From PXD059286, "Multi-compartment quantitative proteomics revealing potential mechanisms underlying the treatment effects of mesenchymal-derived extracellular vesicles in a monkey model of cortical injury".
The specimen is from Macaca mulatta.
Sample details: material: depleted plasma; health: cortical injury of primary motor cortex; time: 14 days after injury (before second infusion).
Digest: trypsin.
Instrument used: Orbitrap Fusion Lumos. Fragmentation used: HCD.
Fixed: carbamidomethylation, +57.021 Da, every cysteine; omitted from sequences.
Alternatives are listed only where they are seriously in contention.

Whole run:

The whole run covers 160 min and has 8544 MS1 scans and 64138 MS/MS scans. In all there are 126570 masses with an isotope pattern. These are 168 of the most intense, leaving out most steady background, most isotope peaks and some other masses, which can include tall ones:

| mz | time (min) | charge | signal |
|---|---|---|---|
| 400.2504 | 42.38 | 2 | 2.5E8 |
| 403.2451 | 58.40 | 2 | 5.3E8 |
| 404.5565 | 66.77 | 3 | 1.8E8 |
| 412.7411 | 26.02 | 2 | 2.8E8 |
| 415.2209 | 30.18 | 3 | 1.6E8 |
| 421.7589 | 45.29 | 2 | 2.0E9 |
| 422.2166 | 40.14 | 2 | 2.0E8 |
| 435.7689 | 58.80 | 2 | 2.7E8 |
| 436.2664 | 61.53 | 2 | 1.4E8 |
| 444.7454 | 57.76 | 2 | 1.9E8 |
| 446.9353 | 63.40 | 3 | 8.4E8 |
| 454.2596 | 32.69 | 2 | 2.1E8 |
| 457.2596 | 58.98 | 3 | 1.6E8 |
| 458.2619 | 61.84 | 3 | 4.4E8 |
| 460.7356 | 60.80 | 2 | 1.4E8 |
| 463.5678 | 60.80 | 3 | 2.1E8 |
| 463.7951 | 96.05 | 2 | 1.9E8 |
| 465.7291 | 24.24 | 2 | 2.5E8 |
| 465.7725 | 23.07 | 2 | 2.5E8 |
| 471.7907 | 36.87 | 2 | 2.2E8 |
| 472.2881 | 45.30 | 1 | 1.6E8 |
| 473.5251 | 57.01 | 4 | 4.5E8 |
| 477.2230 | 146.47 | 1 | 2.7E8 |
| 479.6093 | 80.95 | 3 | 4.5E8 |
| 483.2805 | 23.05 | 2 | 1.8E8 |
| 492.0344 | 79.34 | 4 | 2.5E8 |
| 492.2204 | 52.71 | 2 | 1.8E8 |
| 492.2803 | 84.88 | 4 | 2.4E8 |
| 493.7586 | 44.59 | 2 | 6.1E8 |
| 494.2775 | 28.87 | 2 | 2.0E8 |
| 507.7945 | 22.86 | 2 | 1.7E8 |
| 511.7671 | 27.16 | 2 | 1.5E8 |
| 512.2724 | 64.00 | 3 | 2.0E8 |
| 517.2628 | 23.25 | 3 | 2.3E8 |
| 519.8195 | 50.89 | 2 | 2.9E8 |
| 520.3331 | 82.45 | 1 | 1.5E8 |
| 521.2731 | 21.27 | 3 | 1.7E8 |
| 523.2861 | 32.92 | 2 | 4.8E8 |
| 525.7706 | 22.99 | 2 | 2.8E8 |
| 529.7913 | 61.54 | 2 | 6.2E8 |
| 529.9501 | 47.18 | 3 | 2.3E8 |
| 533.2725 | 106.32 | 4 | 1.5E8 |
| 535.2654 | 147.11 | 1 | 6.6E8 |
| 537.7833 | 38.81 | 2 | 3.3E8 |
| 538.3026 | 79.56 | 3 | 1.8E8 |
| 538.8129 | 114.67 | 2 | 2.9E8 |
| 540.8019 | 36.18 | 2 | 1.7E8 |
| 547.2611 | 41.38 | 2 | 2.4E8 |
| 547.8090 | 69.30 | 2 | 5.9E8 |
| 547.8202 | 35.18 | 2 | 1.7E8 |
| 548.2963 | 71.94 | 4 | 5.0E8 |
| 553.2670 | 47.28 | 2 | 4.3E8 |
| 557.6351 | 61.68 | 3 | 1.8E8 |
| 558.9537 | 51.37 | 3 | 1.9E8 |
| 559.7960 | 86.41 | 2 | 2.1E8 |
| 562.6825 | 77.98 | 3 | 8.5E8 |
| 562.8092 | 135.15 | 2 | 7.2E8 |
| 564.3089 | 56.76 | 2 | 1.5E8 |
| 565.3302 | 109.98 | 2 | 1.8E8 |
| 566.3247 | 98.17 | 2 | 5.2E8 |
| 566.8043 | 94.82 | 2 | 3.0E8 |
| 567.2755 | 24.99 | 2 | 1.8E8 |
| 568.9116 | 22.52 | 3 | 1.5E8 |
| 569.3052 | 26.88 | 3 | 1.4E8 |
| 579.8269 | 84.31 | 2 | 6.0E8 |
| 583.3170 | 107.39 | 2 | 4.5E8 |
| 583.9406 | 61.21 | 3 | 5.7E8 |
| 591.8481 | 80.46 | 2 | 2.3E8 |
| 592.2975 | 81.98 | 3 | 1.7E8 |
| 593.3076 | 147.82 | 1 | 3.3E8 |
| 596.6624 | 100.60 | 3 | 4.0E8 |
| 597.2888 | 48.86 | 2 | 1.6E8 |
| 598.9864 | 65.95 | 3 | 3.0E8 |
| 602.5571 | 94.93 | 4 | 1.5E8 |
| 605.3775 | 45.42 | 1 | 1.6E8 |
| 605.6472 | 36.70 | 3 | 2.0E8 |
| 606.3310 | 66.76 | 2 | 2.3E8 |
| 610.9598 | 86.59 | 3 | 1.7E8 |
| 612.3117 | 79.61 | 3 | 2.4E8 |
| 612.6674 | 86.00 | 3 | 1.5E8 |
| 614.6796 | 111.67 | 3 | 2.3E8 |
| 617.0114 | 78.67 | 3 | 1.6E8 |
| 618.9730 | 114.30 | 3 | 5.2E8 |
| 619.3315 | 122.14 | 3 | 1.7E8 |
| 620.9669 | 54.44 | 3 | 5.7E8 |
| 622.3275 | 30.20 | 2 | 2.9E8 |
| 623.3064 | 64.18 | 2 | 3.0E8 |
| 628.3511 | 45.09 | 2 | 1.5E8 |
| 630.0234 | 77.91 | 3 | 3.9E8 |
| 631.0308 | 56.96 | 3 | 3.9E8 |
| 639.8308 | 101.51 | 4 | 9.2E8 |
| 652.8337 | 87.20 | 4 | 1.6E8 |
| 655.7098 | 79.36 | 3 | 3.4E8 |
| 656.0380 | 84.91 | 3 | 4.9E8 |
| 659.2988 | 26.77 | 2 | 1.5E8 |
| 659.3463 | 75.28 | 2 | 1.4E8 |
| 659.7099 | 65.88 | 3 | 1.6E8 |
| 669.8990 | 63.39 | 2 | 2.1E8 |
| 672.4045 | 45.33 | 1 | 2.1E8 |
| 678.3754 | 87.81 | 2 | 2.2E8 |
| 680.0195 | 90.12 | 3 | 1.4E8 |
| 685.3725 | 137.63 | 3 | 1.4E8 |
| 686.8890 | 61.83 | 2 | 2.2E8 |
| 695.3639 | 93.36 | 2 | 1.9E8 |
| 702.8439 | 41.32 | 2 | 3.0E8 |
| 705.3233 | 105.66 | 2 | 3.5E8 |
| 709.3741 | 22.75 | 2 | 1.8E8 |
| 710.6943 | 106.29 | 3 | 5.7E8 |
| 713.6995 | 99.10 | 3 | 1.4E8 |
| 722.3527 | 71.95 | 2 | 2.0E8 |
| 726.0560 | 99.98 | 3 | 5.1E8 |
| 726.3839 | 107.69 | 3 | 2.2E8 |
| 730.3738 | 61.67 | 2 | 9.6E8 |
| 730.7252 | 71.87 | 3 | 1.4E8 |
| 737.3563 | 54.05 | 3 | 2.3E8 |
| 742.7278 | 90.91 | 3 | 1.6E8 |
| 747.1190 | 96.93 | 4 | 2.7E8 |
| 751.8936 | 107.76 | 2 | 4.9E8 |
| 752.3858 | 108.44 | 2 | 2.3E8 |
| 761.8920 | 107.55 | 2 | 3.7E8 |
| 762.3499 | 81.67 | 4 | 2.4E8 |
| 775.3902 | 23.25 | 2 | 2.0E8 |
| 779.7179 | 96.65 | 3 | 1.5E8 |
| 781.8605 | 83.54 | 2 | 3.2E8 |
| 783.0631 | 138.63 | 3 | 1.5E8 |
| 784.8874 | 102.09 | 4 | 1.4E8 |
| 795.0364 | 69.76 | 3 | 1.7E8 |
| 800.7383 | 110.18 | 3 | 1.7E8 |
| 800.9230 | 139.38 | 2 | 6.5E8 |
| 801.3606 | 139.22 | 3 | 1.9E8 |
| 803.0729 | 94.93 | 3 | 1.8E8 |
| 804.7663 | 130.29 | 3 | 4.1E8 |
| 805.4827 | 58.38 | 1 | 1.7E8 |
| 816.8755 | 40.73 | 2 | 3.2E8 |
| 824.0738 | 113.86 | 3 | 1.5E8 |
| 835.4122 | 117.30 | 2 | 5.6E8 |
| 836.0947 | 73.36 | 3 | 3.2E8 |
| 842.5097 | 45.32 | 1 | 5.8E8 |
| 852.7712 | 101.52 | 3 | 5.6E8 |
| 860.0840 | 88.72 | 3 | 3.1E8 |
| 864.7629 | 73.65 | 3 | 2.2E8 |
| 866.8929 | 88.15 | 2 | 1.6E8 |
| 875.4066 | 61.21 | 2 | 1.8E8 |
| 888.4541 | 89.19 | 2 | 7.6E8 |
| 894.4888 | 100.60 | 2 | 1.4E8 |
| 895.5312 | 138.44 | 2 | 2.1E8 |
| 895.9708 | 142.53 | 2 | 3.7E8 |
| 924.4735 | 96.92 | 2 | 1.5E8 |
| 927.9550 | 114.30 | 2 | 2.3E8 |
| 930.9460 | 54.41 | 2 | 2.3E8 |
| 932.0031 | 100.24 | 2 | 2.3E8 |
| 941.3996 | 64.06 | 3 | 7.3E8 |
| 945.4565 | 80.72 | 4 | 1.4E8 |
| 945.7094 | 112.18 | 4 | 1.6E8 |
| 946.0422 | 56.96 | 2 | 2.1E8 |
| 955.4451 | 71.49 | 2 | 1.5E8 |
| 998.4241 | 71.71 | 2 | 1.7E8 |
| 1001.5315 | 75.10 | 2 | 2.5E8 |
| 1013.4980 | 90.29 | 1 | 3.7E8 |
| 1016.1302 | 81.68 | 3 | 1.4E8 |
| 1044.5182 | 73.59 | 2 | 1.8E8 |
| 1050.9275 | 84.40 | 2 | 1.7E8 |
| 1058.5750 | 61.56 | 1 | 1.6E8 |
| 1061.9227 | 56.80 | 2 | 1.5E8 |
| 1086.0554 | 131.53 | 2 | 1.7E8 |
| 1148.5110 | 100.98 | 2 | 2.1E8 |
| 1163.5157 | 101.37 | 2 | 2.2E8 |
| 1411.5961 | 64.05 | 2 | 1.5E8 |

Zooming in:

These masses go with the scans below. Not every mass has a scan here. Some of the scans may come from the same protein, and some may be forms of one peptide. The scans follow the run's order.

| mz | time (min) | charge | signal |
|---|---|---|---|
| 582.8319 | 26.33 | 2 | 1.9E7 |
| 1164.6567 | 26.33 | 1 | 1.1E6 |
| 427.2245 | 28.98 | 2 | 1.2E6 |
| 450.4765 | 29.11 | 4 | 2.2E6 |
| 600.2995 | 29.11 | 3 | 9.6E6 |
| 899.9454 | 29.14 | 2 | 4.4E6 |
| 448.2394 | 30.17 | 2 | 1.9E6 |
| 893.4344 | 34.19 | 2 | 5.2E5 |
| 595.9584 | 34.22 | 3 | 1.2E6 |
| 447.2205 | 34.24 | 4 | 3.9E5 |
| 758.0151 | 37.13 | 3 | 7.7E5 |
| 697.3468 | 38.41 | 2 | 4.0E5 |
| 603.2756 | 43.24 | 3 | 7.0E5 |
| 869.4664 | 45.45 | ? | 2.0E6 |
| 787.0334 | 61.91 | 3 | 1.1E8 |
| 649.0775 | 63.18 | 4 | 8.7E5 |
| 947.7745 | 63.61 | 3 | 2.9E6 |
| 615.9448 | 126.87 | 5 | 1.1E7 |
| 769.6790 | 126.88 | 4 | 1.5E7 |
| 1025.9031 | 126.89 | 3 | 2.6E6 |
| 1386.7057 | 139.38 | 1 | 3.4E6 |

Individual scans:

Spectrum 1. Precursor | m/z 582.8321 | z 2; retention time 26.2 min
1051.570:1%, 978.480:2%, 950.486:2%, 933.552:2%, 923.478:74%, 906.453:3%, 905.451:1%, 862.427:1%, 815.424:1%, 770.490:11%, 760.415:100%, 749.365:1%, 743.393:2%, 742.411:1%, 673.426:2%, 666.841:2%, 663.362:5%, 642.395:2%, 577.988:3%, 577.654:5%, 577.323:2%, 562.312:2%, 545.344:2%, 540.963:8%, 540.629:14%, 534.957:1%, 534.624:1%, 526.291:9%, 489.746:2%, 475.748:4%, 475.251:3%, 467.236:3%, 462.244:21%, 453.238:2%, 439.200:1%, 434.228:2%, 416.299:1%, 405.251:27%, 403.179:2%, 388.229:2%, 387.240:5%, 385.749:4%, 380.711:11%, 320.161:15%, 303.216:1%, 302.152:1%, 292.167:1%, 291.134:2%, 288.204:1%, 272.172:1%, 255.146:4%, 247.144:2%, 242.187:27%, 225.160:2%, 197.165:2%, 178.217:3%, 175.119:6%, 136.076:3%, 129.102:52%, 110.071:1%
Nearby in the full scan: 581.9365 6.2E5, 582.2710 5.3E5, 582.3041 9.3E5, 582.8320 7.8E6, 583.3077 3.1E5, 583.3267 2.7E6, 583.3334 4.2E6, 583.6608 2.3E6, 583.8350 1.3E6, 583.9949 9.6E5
Ion assignments: 175.119 y1 | 303.216 y2 | 562.312 y4 | 663.362 y5 | 760.415 y6 | 380.711 y6^2 | 923.478 y7 | 462.244 y7^2 | 1051.570 y8 | 526.291 y8^2 | 242.187 b2 | 405.251 b3 | 742.411 y6-H2O | 743.393 y6-NH3 | 906.453 y7-NH3 | 453.238 y7-H2O^2 | 225.160 b2-NH3 | 387.240 b3-H2O | 292.167 int KY | 136.076 imm Y
Peptide: LKYPTCVKR (prob. 99%)
Source protein: Complement factor H (CFH, H9H3P6)

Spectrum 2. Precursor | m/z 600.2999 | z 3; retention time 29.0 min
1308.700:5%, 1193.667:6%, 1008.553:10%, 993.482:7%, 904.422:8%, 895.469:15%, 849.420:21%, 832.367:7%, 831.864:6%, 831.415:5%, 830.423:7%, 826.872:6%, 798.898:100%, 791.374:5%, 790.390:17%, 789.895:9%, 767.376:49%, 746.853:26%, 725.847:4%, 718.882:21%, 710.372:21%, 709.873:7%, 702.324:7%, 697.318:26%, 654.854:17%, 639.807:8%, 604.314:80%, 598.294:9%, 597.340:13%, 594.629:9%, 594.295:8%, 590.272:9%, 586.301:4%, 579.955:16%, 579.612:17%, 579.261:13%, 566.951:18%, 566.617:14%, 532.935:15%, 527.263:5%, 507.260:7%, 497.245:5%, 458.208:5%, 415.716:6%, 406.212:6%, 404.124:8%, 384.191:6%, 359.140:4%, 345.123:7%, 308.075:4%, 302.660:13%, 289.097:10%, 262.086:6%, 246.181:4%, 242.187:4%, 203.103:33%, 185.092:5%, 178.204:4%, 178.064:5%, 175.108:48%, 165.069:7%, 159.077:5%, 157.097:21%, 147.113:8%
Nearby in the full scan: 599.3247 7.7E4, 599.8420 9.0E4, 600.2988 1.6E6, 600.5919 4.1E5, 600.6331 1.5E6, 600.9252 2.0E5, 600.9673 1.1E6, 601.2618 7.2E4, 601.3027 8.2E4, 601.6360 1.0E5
Ion assignments: 147.113 y1 | 246.181 y2 | 406.212 y3 | 507.260 y4 | 604.314 y5 | 302.660 y5^2 | 767.376 y6 | 384.191 y6^2 | 895.469 y7 | 1008.553 y8 | 1193.667 y10 | 597.340 y10^2 | 1308.700 y11 | 654.854 y11^2 | 718.882 y12^2 | 798.898 y13^2 | 532.935 y13^3 | 849.420 y14^2 | 566.617 y14^3 | 203.103 b2 | 904.422 b8 | 598.294 b10^2 | 586.301 y5-H2O | 709.873 y12-H2O^2 | 710.372 y12-NH3^2 | 789.895 y13-H2O^2 | 790.390 y13-NH3^2 | 185.092 b2-H2O | 345.123 b3-H2O | 175.108 a2 | 594.295 precursor-H2O^3 | 594.629 precursor-NH3^3 | 242.187 int KL | 262.086 int TC | 289.097 int CQ | 359.140 int PTC | 404.124 int CQD | 458.208 int PTCV | 566.951 y14^3 isotope
Peptide: TTCQDGKLKYPTCVK (prob. 99%)
Source protein: Complement factor H (CFH, H9H3P6)

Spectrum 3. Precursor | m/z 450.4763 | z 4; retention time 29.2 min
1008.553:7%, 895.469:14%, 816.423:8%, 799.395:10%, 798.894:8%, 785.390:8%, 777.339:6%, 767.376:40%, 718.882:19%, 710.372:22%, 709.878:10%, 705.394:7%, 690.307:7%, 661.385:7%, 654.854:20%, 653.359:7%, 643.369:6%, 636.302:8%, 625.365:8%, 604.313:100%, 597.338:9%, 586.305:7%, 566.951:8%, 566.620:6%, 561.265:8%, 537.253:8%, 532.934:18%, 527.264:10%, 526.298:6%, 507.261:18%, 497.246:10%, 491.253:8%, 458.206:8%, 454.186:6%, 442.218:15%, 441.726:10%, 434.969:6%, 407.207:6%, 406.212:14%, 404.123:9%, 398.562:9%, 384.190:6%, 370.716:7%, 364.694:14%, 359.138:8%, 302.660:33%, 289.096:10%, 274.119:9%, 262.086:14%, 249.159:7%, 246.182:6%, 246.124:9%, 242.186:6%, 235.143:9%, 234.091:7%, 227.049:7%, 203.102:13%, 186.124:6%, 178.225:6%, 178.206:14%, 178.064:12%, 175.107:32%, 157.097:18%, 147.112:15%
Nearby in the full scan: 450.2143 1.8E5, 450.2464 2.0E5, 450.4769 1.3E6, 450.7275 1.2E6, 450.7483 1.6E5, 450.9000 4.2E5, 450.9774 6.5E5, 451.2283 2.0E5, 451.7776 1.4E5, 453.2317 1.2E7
The same neutral mass as scan 2, in a different charge state and at about the same time. The peaks in common include scan 2's y7, y8, y10^2, y11^2, y12^2, y13^2, y13^3 and y14^3.
Ion assignments: 147.112 y1 | 246.182 y2 | 406.212 y3 | 507.261 y4 | 604.313 y5 | 302.660 y5^2 | 767.376 y6 | 384.190 y6^2 | 895.469 y7 | 1008.553 y8 | 597.338 y10^2 | 398.562 y10^3 | 654.854 y11^2 | 718.882 y12^2 | 798.894 y13^2 | 532.934 y13^3 | 566.620 y14^3 | 203.102 b2 | 586.305 y5-H2O | 709.878 y12-H2O^2 | 710.372 y12-NH3^2 | 175.107 a2 | 186.124 int GK | 234.091 int TC-CO | 242.186 int KL | 262.086 int TC | 289.096 int CQ | 359.138 int PTC | 404.123 int CQD | 458.206 int PTCV | 566.951 y14^3 isotope | 799.395 y13^2 isotope
Peptide: TTCQDGKLKYPTCVK (prob. 99%)
Source protein: Complement factor H (CFH, H9H3P6)

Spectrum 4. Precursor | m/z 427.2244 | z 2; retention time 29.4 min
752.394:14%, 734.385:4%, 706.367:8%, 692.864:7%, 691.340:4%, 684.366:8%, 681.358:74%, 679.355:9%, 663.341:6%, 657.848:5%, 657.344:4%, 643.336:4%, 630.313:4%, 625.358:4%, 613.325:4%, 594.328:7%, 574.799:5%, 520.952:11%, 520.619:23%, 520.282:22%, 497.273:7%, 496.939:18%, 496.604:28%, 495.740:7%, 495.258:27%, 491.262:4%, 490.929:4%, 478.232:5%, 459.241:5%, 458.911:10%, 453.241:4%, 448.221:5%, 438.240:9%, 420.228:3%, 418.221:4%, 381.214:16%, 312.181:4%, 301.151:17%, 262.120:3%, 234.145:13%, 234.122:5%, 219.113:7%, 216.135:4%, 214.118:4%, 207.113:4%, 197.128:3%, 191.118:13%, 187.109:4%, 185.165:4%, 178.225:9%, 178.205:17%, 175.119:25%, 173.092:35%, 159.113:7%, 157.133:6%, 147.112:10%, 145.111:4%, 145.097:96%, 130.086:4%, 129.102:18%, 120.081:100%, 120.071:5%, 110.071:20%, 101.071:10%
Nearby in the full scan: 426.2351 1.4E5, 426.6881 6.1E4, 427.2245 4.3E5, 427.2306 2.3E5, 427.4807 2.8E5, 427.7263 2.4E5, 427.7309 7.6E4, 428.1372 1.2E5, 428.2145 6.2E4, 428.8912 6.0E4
Ion assignments: 147.112 y1 | 234.145 y2 | 381.214 y3 | 495.258 y4 | 594.328 y5 | 681.358 y6 | 752.394 y7 | 173.092 b2 | 129.102 y1-H2O | 130.086 y1-NH3 | 216.135 y2-H2O | 478.232 y4-NH3 | 663.341 y6-H2O | 734.385 y7-H2O | 145.097 a2 | 418.221 precursor-H2O^2 | 159.113 int SV-CO | 187.109 int SV | 214.118 int VN | 234.122 int NF-CO | 262.120 int NF | 301.151 int SVN | 448.221 int SVNF | 120.081 imm F
Peptide: TASVNFSK (prob. 99%)
Source protein: Inter-alpha-trypsin inhibitor heavy chain 4 (ITIH4, F7GAG4)

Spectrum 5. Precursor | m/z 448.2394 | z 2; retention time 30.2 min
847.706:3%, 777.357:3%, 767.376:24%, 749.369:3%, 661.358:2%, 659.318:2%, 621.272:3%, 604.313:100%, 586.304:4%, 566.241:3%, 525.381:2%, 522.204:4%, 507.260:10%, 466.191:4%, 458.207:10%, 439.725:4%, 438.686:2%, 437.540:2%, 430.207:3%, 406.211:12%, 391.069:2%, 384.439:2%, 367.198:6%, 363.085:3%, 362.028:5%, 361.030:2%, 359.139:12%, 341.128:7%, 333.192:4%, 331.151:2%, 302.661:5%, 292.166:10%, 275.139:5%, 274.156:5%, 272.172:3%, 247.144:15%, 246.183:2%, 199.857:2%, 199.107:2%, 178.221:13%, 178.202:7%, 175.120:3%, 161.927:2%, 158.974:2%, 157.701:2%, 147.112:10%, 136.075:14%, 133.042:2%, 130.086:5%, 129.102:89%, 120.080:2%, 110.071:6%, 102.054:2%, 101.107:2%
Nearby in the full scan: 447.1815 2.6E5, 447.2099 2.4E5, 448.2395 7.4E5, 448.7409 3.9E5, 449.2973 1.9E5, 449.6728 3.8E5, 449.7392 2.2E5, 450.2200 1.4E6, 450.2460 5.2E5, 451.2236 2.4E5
Against scan 3, the neutral mass is about 903.41 Da lighter. Shared peaks include scan 3's y1, y2, y3, y4, y5, y5^2 and y6.
Ion assignments: 147.112 y1 | 246.183 y2 | 406.211 y3 | 507.260 y4 | 604.313 y5 | 302.661 y5^2 | 767.376 y6 | 292.166 b2 | 749.369 b6 | 129.102 y1-H2O | 130.086 y1-NH3 | 586.304 y5-H2O | 274.156 b2-H2O | 275.139 b2-NH3 | 101.107 a1 | 439.725 precursor-NH3^2 | 199.107 int PT | 341.128 int PTC-H2O | 359.139 int PTC | 458.207 int PTCV | 522.204 int YPTC | 133.042 imm C(cam) | 136.075 imm Y
Peptide: KYPTCVK (prob. 99%)
Source protein: Complement factor H (CFH, H9H3P6)

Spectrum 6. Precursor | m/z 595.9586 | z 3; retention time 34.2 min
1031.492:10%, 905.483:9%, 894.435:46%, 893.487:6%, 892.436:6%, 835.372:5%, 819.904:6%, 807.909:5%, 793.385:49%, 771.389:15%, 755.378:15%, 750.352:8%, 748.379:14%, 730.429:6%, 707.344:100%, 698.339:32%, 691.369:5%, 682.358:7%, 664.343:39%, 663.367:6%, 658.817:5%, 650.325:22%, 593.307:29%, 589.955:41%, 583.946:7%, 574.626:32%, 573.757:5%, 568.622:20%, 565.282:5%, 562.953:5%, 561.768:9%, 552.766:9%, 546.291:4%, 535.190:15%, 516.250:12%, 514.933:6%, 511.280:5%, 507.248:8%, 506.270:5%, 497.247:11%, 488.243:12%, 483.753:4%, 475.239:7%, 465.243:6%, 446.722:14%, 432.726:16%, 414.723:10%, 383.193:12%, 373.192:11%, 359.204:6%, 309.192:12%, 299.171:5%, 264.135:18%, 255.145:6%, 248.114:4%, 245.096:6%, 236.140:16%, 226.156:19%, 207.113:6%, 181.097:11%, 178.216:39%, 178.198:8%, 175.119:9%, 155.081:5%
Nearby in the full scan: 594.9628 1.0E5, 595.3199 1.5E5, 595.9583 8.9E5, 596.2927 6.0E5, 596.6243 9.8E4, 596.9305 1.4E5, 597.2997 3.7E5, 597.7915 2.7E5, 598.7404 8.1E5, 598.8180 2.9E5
Ion assignments: 175.119 y1 | 359.204 y3 | 506.270 y4 | 593.307 y5 | 664.343 y6 | 793.385 y7 | 894.435 y8 | 1031.492 y9 | 516.250 y9^2 | 573.757 y10^2 | 658.817 y12^2 | 707.344 y13^2 | 771.389 y14^2 | 245.096 b2 | 373.192 b3 | 264.135 b5^2 | 755.378 b7 | 892.436 b8 | 446.722 b8^2 | 497.247 b9^2 | 561.768 b10^2 | 255.145 y2-NH3 | 507.248 y9-H2O^2 | 698.339 y13-H2O^2 | 181.097 b2-CH4SO | 309.192 b3-CH4SO | 488.243 b9-H2O^2 | 552.766 b10-H2O^2 | 574.626 precursor-CH4SO^3 | 589.955 precursor-H2O^3 | 155.081 int PG | 226.156 int PK | 383.193 int PGLD
Peptide: M[Oxidation]PKPGLDHTEASFSPR (prob. 99%)
Source protein: Inter-alpha-trypsin inhibitor heavy chain 4 (ITIH4, F7GAG4)

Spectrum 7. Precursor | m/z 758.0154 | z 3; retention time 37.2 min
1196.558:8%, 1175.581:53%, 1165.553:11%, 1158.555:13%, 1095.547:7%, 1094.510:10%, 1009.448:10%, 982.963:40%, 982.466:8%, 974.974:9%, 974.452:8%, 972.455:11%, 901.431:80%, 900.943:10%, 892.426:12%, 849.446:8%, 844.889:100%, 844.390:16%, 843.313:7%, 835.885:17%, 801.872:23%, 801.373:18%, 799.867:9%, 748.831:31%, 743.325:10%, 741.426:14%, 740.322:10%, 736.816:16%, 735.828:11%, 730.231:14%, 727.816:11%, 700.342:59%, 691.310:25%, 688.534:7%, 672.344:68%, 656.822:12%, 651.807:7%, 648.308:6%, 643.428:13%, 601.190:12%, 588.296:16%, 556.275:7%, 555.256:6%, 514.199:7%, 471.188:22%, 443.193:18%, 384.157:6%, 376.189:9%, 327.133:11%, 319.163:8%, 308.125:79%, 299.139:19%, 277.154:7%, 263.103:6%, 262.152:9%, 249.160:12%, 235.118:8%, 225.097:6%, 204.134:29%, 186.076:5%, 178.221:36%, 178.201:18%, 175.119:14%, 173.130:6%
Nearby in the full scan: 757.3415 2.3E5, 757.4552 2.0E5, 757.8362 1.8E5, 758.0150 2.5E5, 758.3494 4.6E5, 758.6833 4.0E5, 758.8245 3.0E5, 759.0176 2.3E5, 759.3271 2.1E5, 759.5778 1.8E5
Ion assignments: 204.134 y2 | 319.163 y3 | 1175.581 y10 | 588.296 y10^2 | 656.822 y11^2 | 700.342 y12^2 | 801.373 y14^2 | 844.889 y15^2 | 901.431 y16^2 | 982.963 y17^2 | 308.125 b3 | 471.188 b4 | 1158.555 y10-NH3 | 648.308 y11-NH3^2 | 835.885 y15-H2O^2 | 892.426 y16-H2O^2 | 974.452 y17-NH3^2 | 740.322 b7-H2O | 443.193 a4 | 225.097 int SH | 235.118 int HP | 249.160 int YL-CO | 277.154 int YL | 299.139 int YY-CO | 327.133 int YY | 384.157 int GYY | 801.872 y14^2 isotope
Peptide: SGYYLSSN[Deamidated]SHPLRTTCQDGK (prob. 90%)
Source protein: Complement factor H (CFH, H9H3P6)

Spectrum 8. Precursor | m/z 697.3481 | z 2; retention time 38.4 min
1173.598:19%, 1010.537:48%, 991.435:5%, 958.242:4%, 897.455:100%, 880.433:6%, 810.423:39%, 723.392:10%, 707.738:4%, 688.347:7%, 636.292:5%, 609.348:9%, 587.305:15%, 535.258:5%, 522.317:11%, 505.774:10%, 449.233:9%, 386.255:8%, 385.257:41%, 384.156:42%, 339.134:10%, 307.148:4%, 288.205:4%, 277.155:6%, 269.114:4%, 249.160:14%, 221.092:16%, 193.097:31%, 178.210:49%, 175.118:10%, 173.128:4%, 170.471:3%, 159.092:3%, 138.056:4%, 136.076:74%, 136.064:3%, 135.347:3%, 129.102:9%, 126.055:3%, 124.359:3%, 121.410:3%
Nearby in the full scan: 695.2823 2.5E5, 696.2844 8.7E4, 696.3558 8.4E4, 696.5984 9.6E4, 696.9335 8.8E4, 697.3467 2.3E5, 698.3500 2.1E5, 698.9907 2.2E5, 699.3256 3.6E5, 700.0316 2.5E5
Ion assignments: 175.118 y1 | 288.205 y2 | 385.257 y3 | 522.317 y4 | 609.348 y5 | 723.392 y6 | 810.423 y7 | 897.455 y8 | 449.233 y8^2 | 1010.537 y9 | 505.774 y9^2 | 1173.598 y10 | 587.305 y10^2 | 221.092 b2 | 384.156 b3 | 880.433 y8-NH3 | 991.435 b9-H2O | 193.097 a2 | 688.347 precursor-H2O^2 | 249.160 int YL-CO | 277.155 int YL | 136.076 imm Y
Peptide: GYYLSSNSHPLR (prob. 99%)
Source protein: Complement factor H (CFH, H9H3P6)

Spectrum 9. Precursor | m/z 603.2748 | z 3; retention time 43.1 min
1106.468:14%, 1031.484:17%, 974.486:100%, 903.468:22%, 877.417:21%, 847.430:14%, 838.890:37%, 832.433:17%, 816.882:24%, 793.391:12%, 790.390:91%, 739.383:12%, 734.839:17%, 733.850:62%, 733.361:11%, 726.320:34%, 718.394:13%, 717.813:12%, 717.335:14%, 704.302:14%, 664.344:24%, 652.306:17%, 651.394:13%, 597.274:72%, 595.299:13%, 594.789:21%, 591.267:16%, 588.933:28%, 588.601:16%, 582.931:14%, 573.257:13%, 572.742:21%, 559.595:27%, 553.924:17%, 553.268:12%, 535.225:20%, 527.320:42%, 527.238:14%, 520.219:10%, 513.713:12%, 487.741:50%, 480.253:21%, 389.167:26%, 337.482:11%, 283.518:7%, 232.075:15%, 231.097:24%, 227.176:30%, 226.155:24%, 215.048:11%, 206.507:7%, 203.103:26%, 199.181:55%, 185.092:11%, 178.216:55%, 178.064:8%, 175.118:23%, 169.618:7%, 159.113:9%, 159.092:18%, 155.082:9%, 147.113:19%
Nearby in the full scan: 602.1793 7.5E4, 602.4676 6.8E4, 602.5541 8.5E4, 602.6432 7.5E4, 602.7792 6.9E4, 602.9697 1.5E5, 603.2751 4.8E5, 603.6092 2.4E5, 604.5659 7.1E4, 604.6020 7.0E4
Ion assignments: 175.118 y1 | 664.344 y6 | 793.391 y7 | 1031.484 y9 | 726.320 y13^2 | 838.890 y15^2 | 559.595 y15^3 | 389.167 b7^2 | 572.742 b10^2 | 877.417 y8-NH3 | 717.813 y13-NH3^2 | 597.274 precursor-H2O^3
Peptide: MPKPGLDHTEASFSPR and a calcium ion in place of two protons (+37.947 Da), position not fixed by the fragments (prob. 40%)
Source protein: Inter-alpha-trypsin inhibitor heavy chain 4 (ITIH4, F7GAG4), if the peptide is right

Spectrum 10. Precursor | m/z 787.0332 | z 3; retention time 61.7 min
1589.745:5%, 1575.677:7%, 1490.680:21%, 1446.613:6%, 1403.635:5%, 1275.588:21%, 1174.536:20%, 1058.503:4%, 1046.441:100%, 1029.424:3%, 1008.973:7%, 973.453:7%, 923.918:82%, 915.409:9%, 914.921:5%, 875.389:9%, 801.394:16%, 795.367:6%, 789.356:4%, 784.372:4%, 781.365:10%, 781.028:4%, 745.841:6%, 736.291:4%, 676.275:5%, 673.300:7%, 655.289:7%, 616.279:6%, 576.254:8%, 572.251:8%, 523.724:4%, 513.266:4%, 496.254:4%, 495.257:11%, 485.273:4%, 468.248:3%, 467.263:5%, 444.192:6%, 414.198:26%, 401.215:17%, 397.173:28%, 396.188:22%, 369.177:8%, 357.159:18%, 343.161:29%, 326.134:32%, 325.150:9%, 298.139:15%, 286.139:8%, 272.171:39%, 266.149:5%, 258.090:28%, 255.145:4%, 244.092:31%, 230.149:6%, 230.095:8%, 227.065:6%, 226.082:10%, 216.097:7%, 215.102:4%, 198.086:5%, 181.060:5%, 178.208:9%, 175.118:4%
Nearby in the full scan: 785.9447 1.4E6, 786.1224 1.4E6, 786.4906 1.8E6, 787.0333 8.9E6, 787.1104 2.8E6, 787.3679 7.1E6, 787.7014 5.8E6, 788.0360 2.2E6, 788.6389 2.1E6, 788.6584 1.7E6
Ion assignments: 175.118 y1 | 272.171 y2 | 401.215 y3 | 914.921 b16^2 | 255.145 y2-NH3 | 1174.536 b11-H2O | 781.028 precursor-NH3^3 | 781.365 precursor-NH3^3 isotope
Peptide: QEINAAVEHAENPCHKEEPR selected as M+1 (prob. 45%); or YDPHQNQWTVCRPM[Oxidation]KEPR selected as M+1 (prob. 15%)
The evidence is split between these peptides.
Source protein: TBC1 domain family member 31 (TBC1D31, F7H8T4), if the peptide is right

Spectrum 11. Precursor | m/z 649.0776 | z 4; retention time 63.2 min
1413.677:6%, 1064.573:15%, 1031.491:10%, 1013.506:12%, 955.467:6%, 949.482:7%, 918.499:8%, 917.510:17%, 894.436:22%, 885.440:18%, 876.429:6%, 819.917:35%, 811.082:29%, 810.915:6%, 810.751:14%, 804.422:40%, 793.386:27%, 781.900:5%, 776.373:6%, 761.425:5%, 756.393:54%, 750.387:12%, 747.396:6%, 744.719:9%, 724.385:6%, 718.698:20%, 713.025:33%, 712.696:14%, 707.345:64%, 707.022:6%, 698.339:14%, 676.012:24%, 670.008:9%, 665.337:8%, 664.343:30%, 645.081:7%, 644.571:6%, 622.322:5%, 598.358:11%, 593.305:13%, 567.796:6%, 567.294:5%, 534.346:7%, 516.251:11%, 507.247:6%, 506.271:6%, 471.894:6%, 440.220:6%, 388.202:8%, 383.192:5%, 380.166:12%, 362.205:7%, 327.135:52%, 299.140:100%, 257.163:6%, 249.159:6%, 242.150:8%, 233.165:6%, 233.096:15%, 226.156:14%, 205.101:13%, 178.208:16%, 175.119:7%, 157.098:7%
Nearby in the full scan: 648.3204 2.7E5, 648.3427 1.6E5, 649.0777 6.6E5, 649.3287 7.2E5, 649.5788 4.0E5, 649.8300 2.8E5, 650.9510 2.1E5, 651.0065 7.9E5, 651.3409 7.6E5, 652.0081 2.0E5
Compared with scan 6, this peptide measures about 807.43 Da heavier. Shared peaks include that scan's y4, y5, y6, y7, y8, y9, y9^2 and y13^2.
Ion assignments: 175.119 y1 | 506.271 y4 | 593.305 y5 | 664.343 y6 | 793.386 y7 | 894.436 y8 | 1031.491 y9 | 516.251 y9^2 | 1413.677 y13 | 707.345 y13^2 | 471.894 y13^3 | 819.917 y15^2 | 885.440 y16^2 | 949.482 y17^2 | 1013.506 y19^2 | 676.012 y19^3 | 718.698 y20^3 | 756.393 y21^3 | 810.751 y22^3 | 327.135 b2 | 440.220 b3 | 955.467 b8 | 724.385 b13^2 | 781.900 b14^2 | 567.294 b15^3 | 876.429 y8-H2O | 507.247 y9-H2O^2 | 698.339 y13-H2O^2 | 810.915 y15-H2O^2 | 299.140 a2 | 644.571 precursor-H2O^4 | 226.156 int PK | 242.150 int LQ | 257.163 int GAK | 383.192 int PGLD | 388.202 int GAKM | 811.082 y22^3 isotope
Peptide: YYLQGAKMPKPGLDHTEASFSPR (prob. 99%)
Source protein: Inter-alpha-trypsin inhibitor heavy chain 4 (ITIH4, F7GAG4)

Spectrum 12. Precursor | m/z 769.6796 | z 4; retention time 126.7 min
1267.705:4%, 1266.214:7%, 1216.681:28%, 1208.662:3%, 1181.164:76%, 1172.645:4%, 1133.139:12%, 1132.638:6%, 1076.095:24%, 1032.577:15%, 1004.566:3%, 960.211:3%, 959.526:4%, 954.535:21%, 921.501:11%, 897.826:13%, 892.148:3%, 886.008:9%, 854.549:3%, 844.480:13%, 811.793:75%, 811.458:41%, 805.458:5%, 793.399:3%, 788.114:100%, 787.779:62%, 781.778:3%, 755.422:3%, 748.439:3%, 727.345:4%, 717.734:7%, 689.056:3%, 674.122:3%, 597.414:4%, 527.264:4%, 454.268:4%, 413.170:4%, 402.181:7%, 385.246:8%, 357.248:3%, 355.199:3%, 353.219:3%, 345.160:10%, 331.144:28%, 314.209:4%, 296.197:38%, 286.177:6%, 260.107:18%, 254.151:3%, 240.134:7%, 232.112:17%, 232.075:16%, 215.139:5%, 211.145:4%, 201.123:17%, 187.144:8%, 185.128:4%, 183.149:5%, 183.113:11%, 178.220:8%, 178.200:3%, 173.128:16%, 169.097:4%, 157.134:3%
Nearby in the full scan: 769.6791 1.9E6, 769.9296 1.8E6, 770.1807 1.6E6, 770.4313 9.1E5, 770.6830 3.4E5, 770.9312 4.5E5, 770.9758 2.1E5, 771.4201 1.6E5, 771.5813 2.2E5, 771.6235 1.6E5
Ion assignments: 597.414 y5 | 854.549 y7 | 748.439 y12^2 | 886.008 y14^2 | 954.535 y15^2 | 1032.577 y17^2 | 1076.095 y18^2 | 717.734 y18^3 | 1132.638 y19^2 | 755.422 y19^3 | 1181.164 y20^2 | 787.779 y20^3 | 1216.681 y21^2 | 811.458 y21^3 | 1266.214 y22^2 | 844.480 y22^3 | 897.826 y23^3 | 921.501 y24^3 | 201.123 b2 | 314.209 b3 | 385.246 b4 | 1172.645 y20-NH3^2 | 183.113 b2-H2O | 296.197 b3-H2O | 527.264 b5-H2O | 173.128 a2 | 357.248 a4 | 157.134 int LA-CO | 169.097 int AP | 183.149 int PL-CO | 185.128 int LA | 187.144 int TL-CO | 211.145 int PL | 215.139 int TL | 232.075 int AC | 232.112 int CV-CO | 260.107 int CV | 286.177 int TLA | 331.144 int ACV | 345.160 int LAC | 355.199 int PLSG | 402.181 int ACVA | 454.268 int PLSGV | 788.114 y20^3 isotope | 811.793 y21^3 isotope | 1133.139 y19^2 isotope
Peptide: VTLACVAPLSGVHFQLWRGEKELLVPR (prob. 75%)

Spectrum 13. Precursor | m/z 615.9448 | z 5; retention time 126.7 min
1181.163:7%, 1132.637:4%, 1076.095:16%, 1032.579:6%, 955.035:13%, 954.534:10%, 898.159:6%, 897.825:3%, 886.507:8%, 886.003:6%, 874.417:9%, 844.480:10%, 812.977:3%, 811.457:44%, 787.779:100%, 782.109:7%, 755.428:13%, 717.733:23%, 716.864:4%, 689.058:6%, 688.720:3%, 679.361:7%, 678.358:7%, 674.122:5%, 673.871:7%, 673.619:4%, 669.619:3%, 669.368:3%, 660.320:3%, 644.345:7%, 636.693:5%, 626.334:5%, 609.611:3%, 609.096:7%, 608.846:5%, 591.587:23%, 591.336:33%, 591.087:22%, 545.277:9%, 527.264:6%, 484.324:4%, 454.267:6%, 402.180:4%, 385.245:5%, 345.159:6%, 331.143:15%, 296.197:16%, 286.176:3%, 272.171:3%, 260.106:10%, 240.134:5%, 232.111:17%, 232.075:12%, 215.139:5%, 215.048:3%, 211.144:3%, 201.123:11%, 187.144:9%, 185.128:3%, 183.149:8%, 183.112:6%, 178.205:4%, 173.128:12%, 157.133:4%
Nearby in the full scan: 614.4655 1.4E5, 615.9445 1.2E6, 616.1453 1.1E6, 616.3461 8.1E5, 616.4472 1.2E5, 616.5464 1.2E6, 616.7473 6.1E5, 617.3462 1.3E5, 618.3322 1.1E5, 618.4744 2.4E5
Ion assignments: 272.171 y2 | 484.324 y4 | 886.003 y14^2 | 954.534 y15^2 | 636.693 y15^3 | 1032.579 y17^2 | 688.720 y17^3 | 1076.095 y18^2 | 717.733 y18^3 | 1132.637 y19^2 | 755.428 y19^3 | 1181.163 y20^2 | 787.779 y20^3 | 811.457 y21^3 | 844.480 y22^3 | 897.825 y23^3 | 201.123 b2 | 385.245 b4 | 545.277 b5 | 644.345 b6 | 183.112 b2-H2O | 296.197 b3-H2O | 527.264 b5-H2O | 626.334 b6-H2O | 173.128 a2 | 157.133 int LA-CO | 183.149 int PL-CO | 185.128 int LA | 187.144 int TL-CO | 211.144 int PL | 215.139 int TL | 232.075 int AC | 232.111 int CV-CO | 260.106 int CV | 286.176 int TLA | 331.143 int ACV | 345.159 int LAC | 402.180 int ACVA | 454.267 int PLSGV | 689.058 y17^3 isotope | 886.507 y14^2 isotope | 898.159 y23^3 isotope | 955.035 y15^2 isotope
Peptide: VTLACVAPLSGVHFQLWRGEKELLVPR (prob. 75%)

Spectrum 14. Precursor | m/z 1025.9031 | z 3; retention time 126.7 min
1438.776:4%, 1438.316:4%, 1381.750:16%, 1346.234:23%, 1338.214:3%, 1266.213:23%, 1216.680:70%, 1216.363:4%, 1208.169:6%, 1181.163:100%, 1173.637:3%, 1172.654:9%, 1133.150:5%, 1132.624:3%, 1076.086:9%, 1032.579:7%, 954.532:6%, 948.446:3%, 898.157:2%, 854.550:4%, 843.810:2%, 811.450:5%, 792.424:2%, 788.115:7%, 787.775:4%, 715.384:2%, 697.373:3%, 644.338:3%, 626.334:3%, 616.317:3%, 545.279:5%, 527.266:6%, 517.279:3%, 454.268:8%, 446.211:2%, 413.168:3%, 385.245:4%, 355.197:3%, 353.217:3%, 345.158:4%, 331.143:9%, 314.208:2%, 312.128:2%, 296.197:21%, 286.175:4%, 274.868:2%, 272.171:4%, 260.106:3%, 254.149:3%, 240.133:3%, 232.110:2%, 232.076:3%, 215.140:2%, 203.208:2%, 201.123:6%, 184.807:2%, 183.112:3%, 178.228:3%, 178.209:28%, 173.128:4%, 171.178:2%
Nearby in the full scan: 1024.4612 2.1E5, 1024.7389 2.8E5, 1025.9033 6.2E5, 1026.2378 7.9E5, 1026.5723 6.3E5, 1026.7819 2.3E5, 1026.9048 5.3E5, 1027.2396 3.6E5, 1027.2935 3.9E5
Ion assignments: 272.171 y2 | 854.550 y7 | 954.532 y15^2 | 1032.579 y17^2 | 1076.086 y18^2 | 1132.624 y19^2 | 1181.163 y20^2 | 1216.680 y21^2 | 1266.213 y22^2 | 1346.234 y23^2 | 1381.750 y24^2 | 1438.316 y25^2 | 201.123 b2 | 314.208 b3 | 385.245 b4 | 545.279 b5 | 644.338 b6 | 715.384 b7 | 1172.654 y20-NH3^2 | 1208.169 y21-NH3^2 | 183.112 b2-H2O | 296.197 b3-H2O | 527.266 b5-H2O | 626.334 b6-H2O | 697.373 b7-H2O | 173.128 a2 | 517.279 a5 | 215.140 int TL | 232.076 int AC | 232.110 int CV-CO | 260.106 int CV | 286.175 int TLA | 331.143 int ACV | 345.158 int LAC | 355.197 int PLSG | 454.268 int PLSGV
Peptide: VTLACVAPLSGVHFQLWRGEKELLVPR (prob. 40%)

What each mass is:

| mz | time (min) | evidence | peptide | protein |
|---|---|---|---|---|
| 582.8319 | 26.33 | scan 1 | LKYPTCVKR | CFH |
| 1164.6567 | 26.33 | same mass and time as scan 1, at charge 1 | LKYPTCVKR | CFH |
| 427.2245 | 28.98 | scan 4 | TASVNFSK | ITIH4 |
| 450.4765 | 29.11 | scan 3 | TTCQDGKLKYPTCVK | CFH |
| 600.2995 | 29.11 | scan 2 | TTCQDGKLKYPTCVK | CFH |
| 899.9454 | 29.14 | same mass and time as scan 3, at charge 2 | TTCQDGKLKYPTCVK | CFH |
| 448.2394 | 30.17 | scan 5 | KYPTCVK | CFH |
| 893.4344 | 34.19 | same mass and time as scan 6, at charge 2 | M[Oxidation]PKPGLDHTEASFSPR | ITIH4 |
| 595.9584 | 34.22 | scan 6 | M[Oxidation]PKPGLDHTEASFSPR | ITIH4 |
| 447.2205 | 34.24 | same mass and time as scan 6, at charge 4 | M[Oxidation]PKPGLDHTEASFSPR | ITIH4 |
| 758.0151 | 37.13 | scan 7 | SGYYLSSN[Deamidated]SHPLRTTCQDGK | CFH |
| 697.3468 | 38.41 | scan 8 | GYYLSSNSHPLR | CFH |
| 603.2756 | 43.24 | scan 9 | MPKPGLDHTEASFSPR and a calcium ion in place of two protons (+37.947 Da), position not fixed by the fragments (only a guess) | ITIH4, if the peptide is right |
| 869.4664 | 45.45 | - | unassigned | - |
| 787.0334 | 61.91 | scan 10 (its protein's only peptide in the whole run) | QEINAAVEHAENPCHKEEPR selected as M+1 (only a guess) | TBC1D31, if the peptide is right (rests on one peptide) |
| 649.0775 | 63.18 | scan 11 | YYLQGAKMPKPGLDHTEASFSPR | ITIH4 |
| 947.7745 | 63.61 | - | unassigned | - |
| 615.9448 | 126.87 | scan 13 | VTLACVAPLSGVHFQLWRGEKELLVPR (uncertain) | - |
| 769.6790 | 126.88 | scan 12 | VTLACVAPLSGVHFQLWRGEKELLVPR (uncertain) | - |
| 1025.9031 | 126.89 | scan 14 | VTLACVAPLSGVHFQLWRGEKELLVPR (only a guess) | - |
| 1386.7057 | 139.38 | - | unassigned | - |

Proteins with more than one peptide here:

- Scans 1, 2, 3, 5, 7 and 8: 5 peptides of Complement factor H (CFH, H9H3P6). These scans cover residues 1203-1231 of its 1235 residues.
- Scans 4, 6 and 11: 3 peptides of Inter-alpha-trypsin inhibitor heavy chain 4 (ITIH4, F7GAG4). These scans cover residues 627-649 and 658-665 of its 977 residues. Scan 9 may belong here too.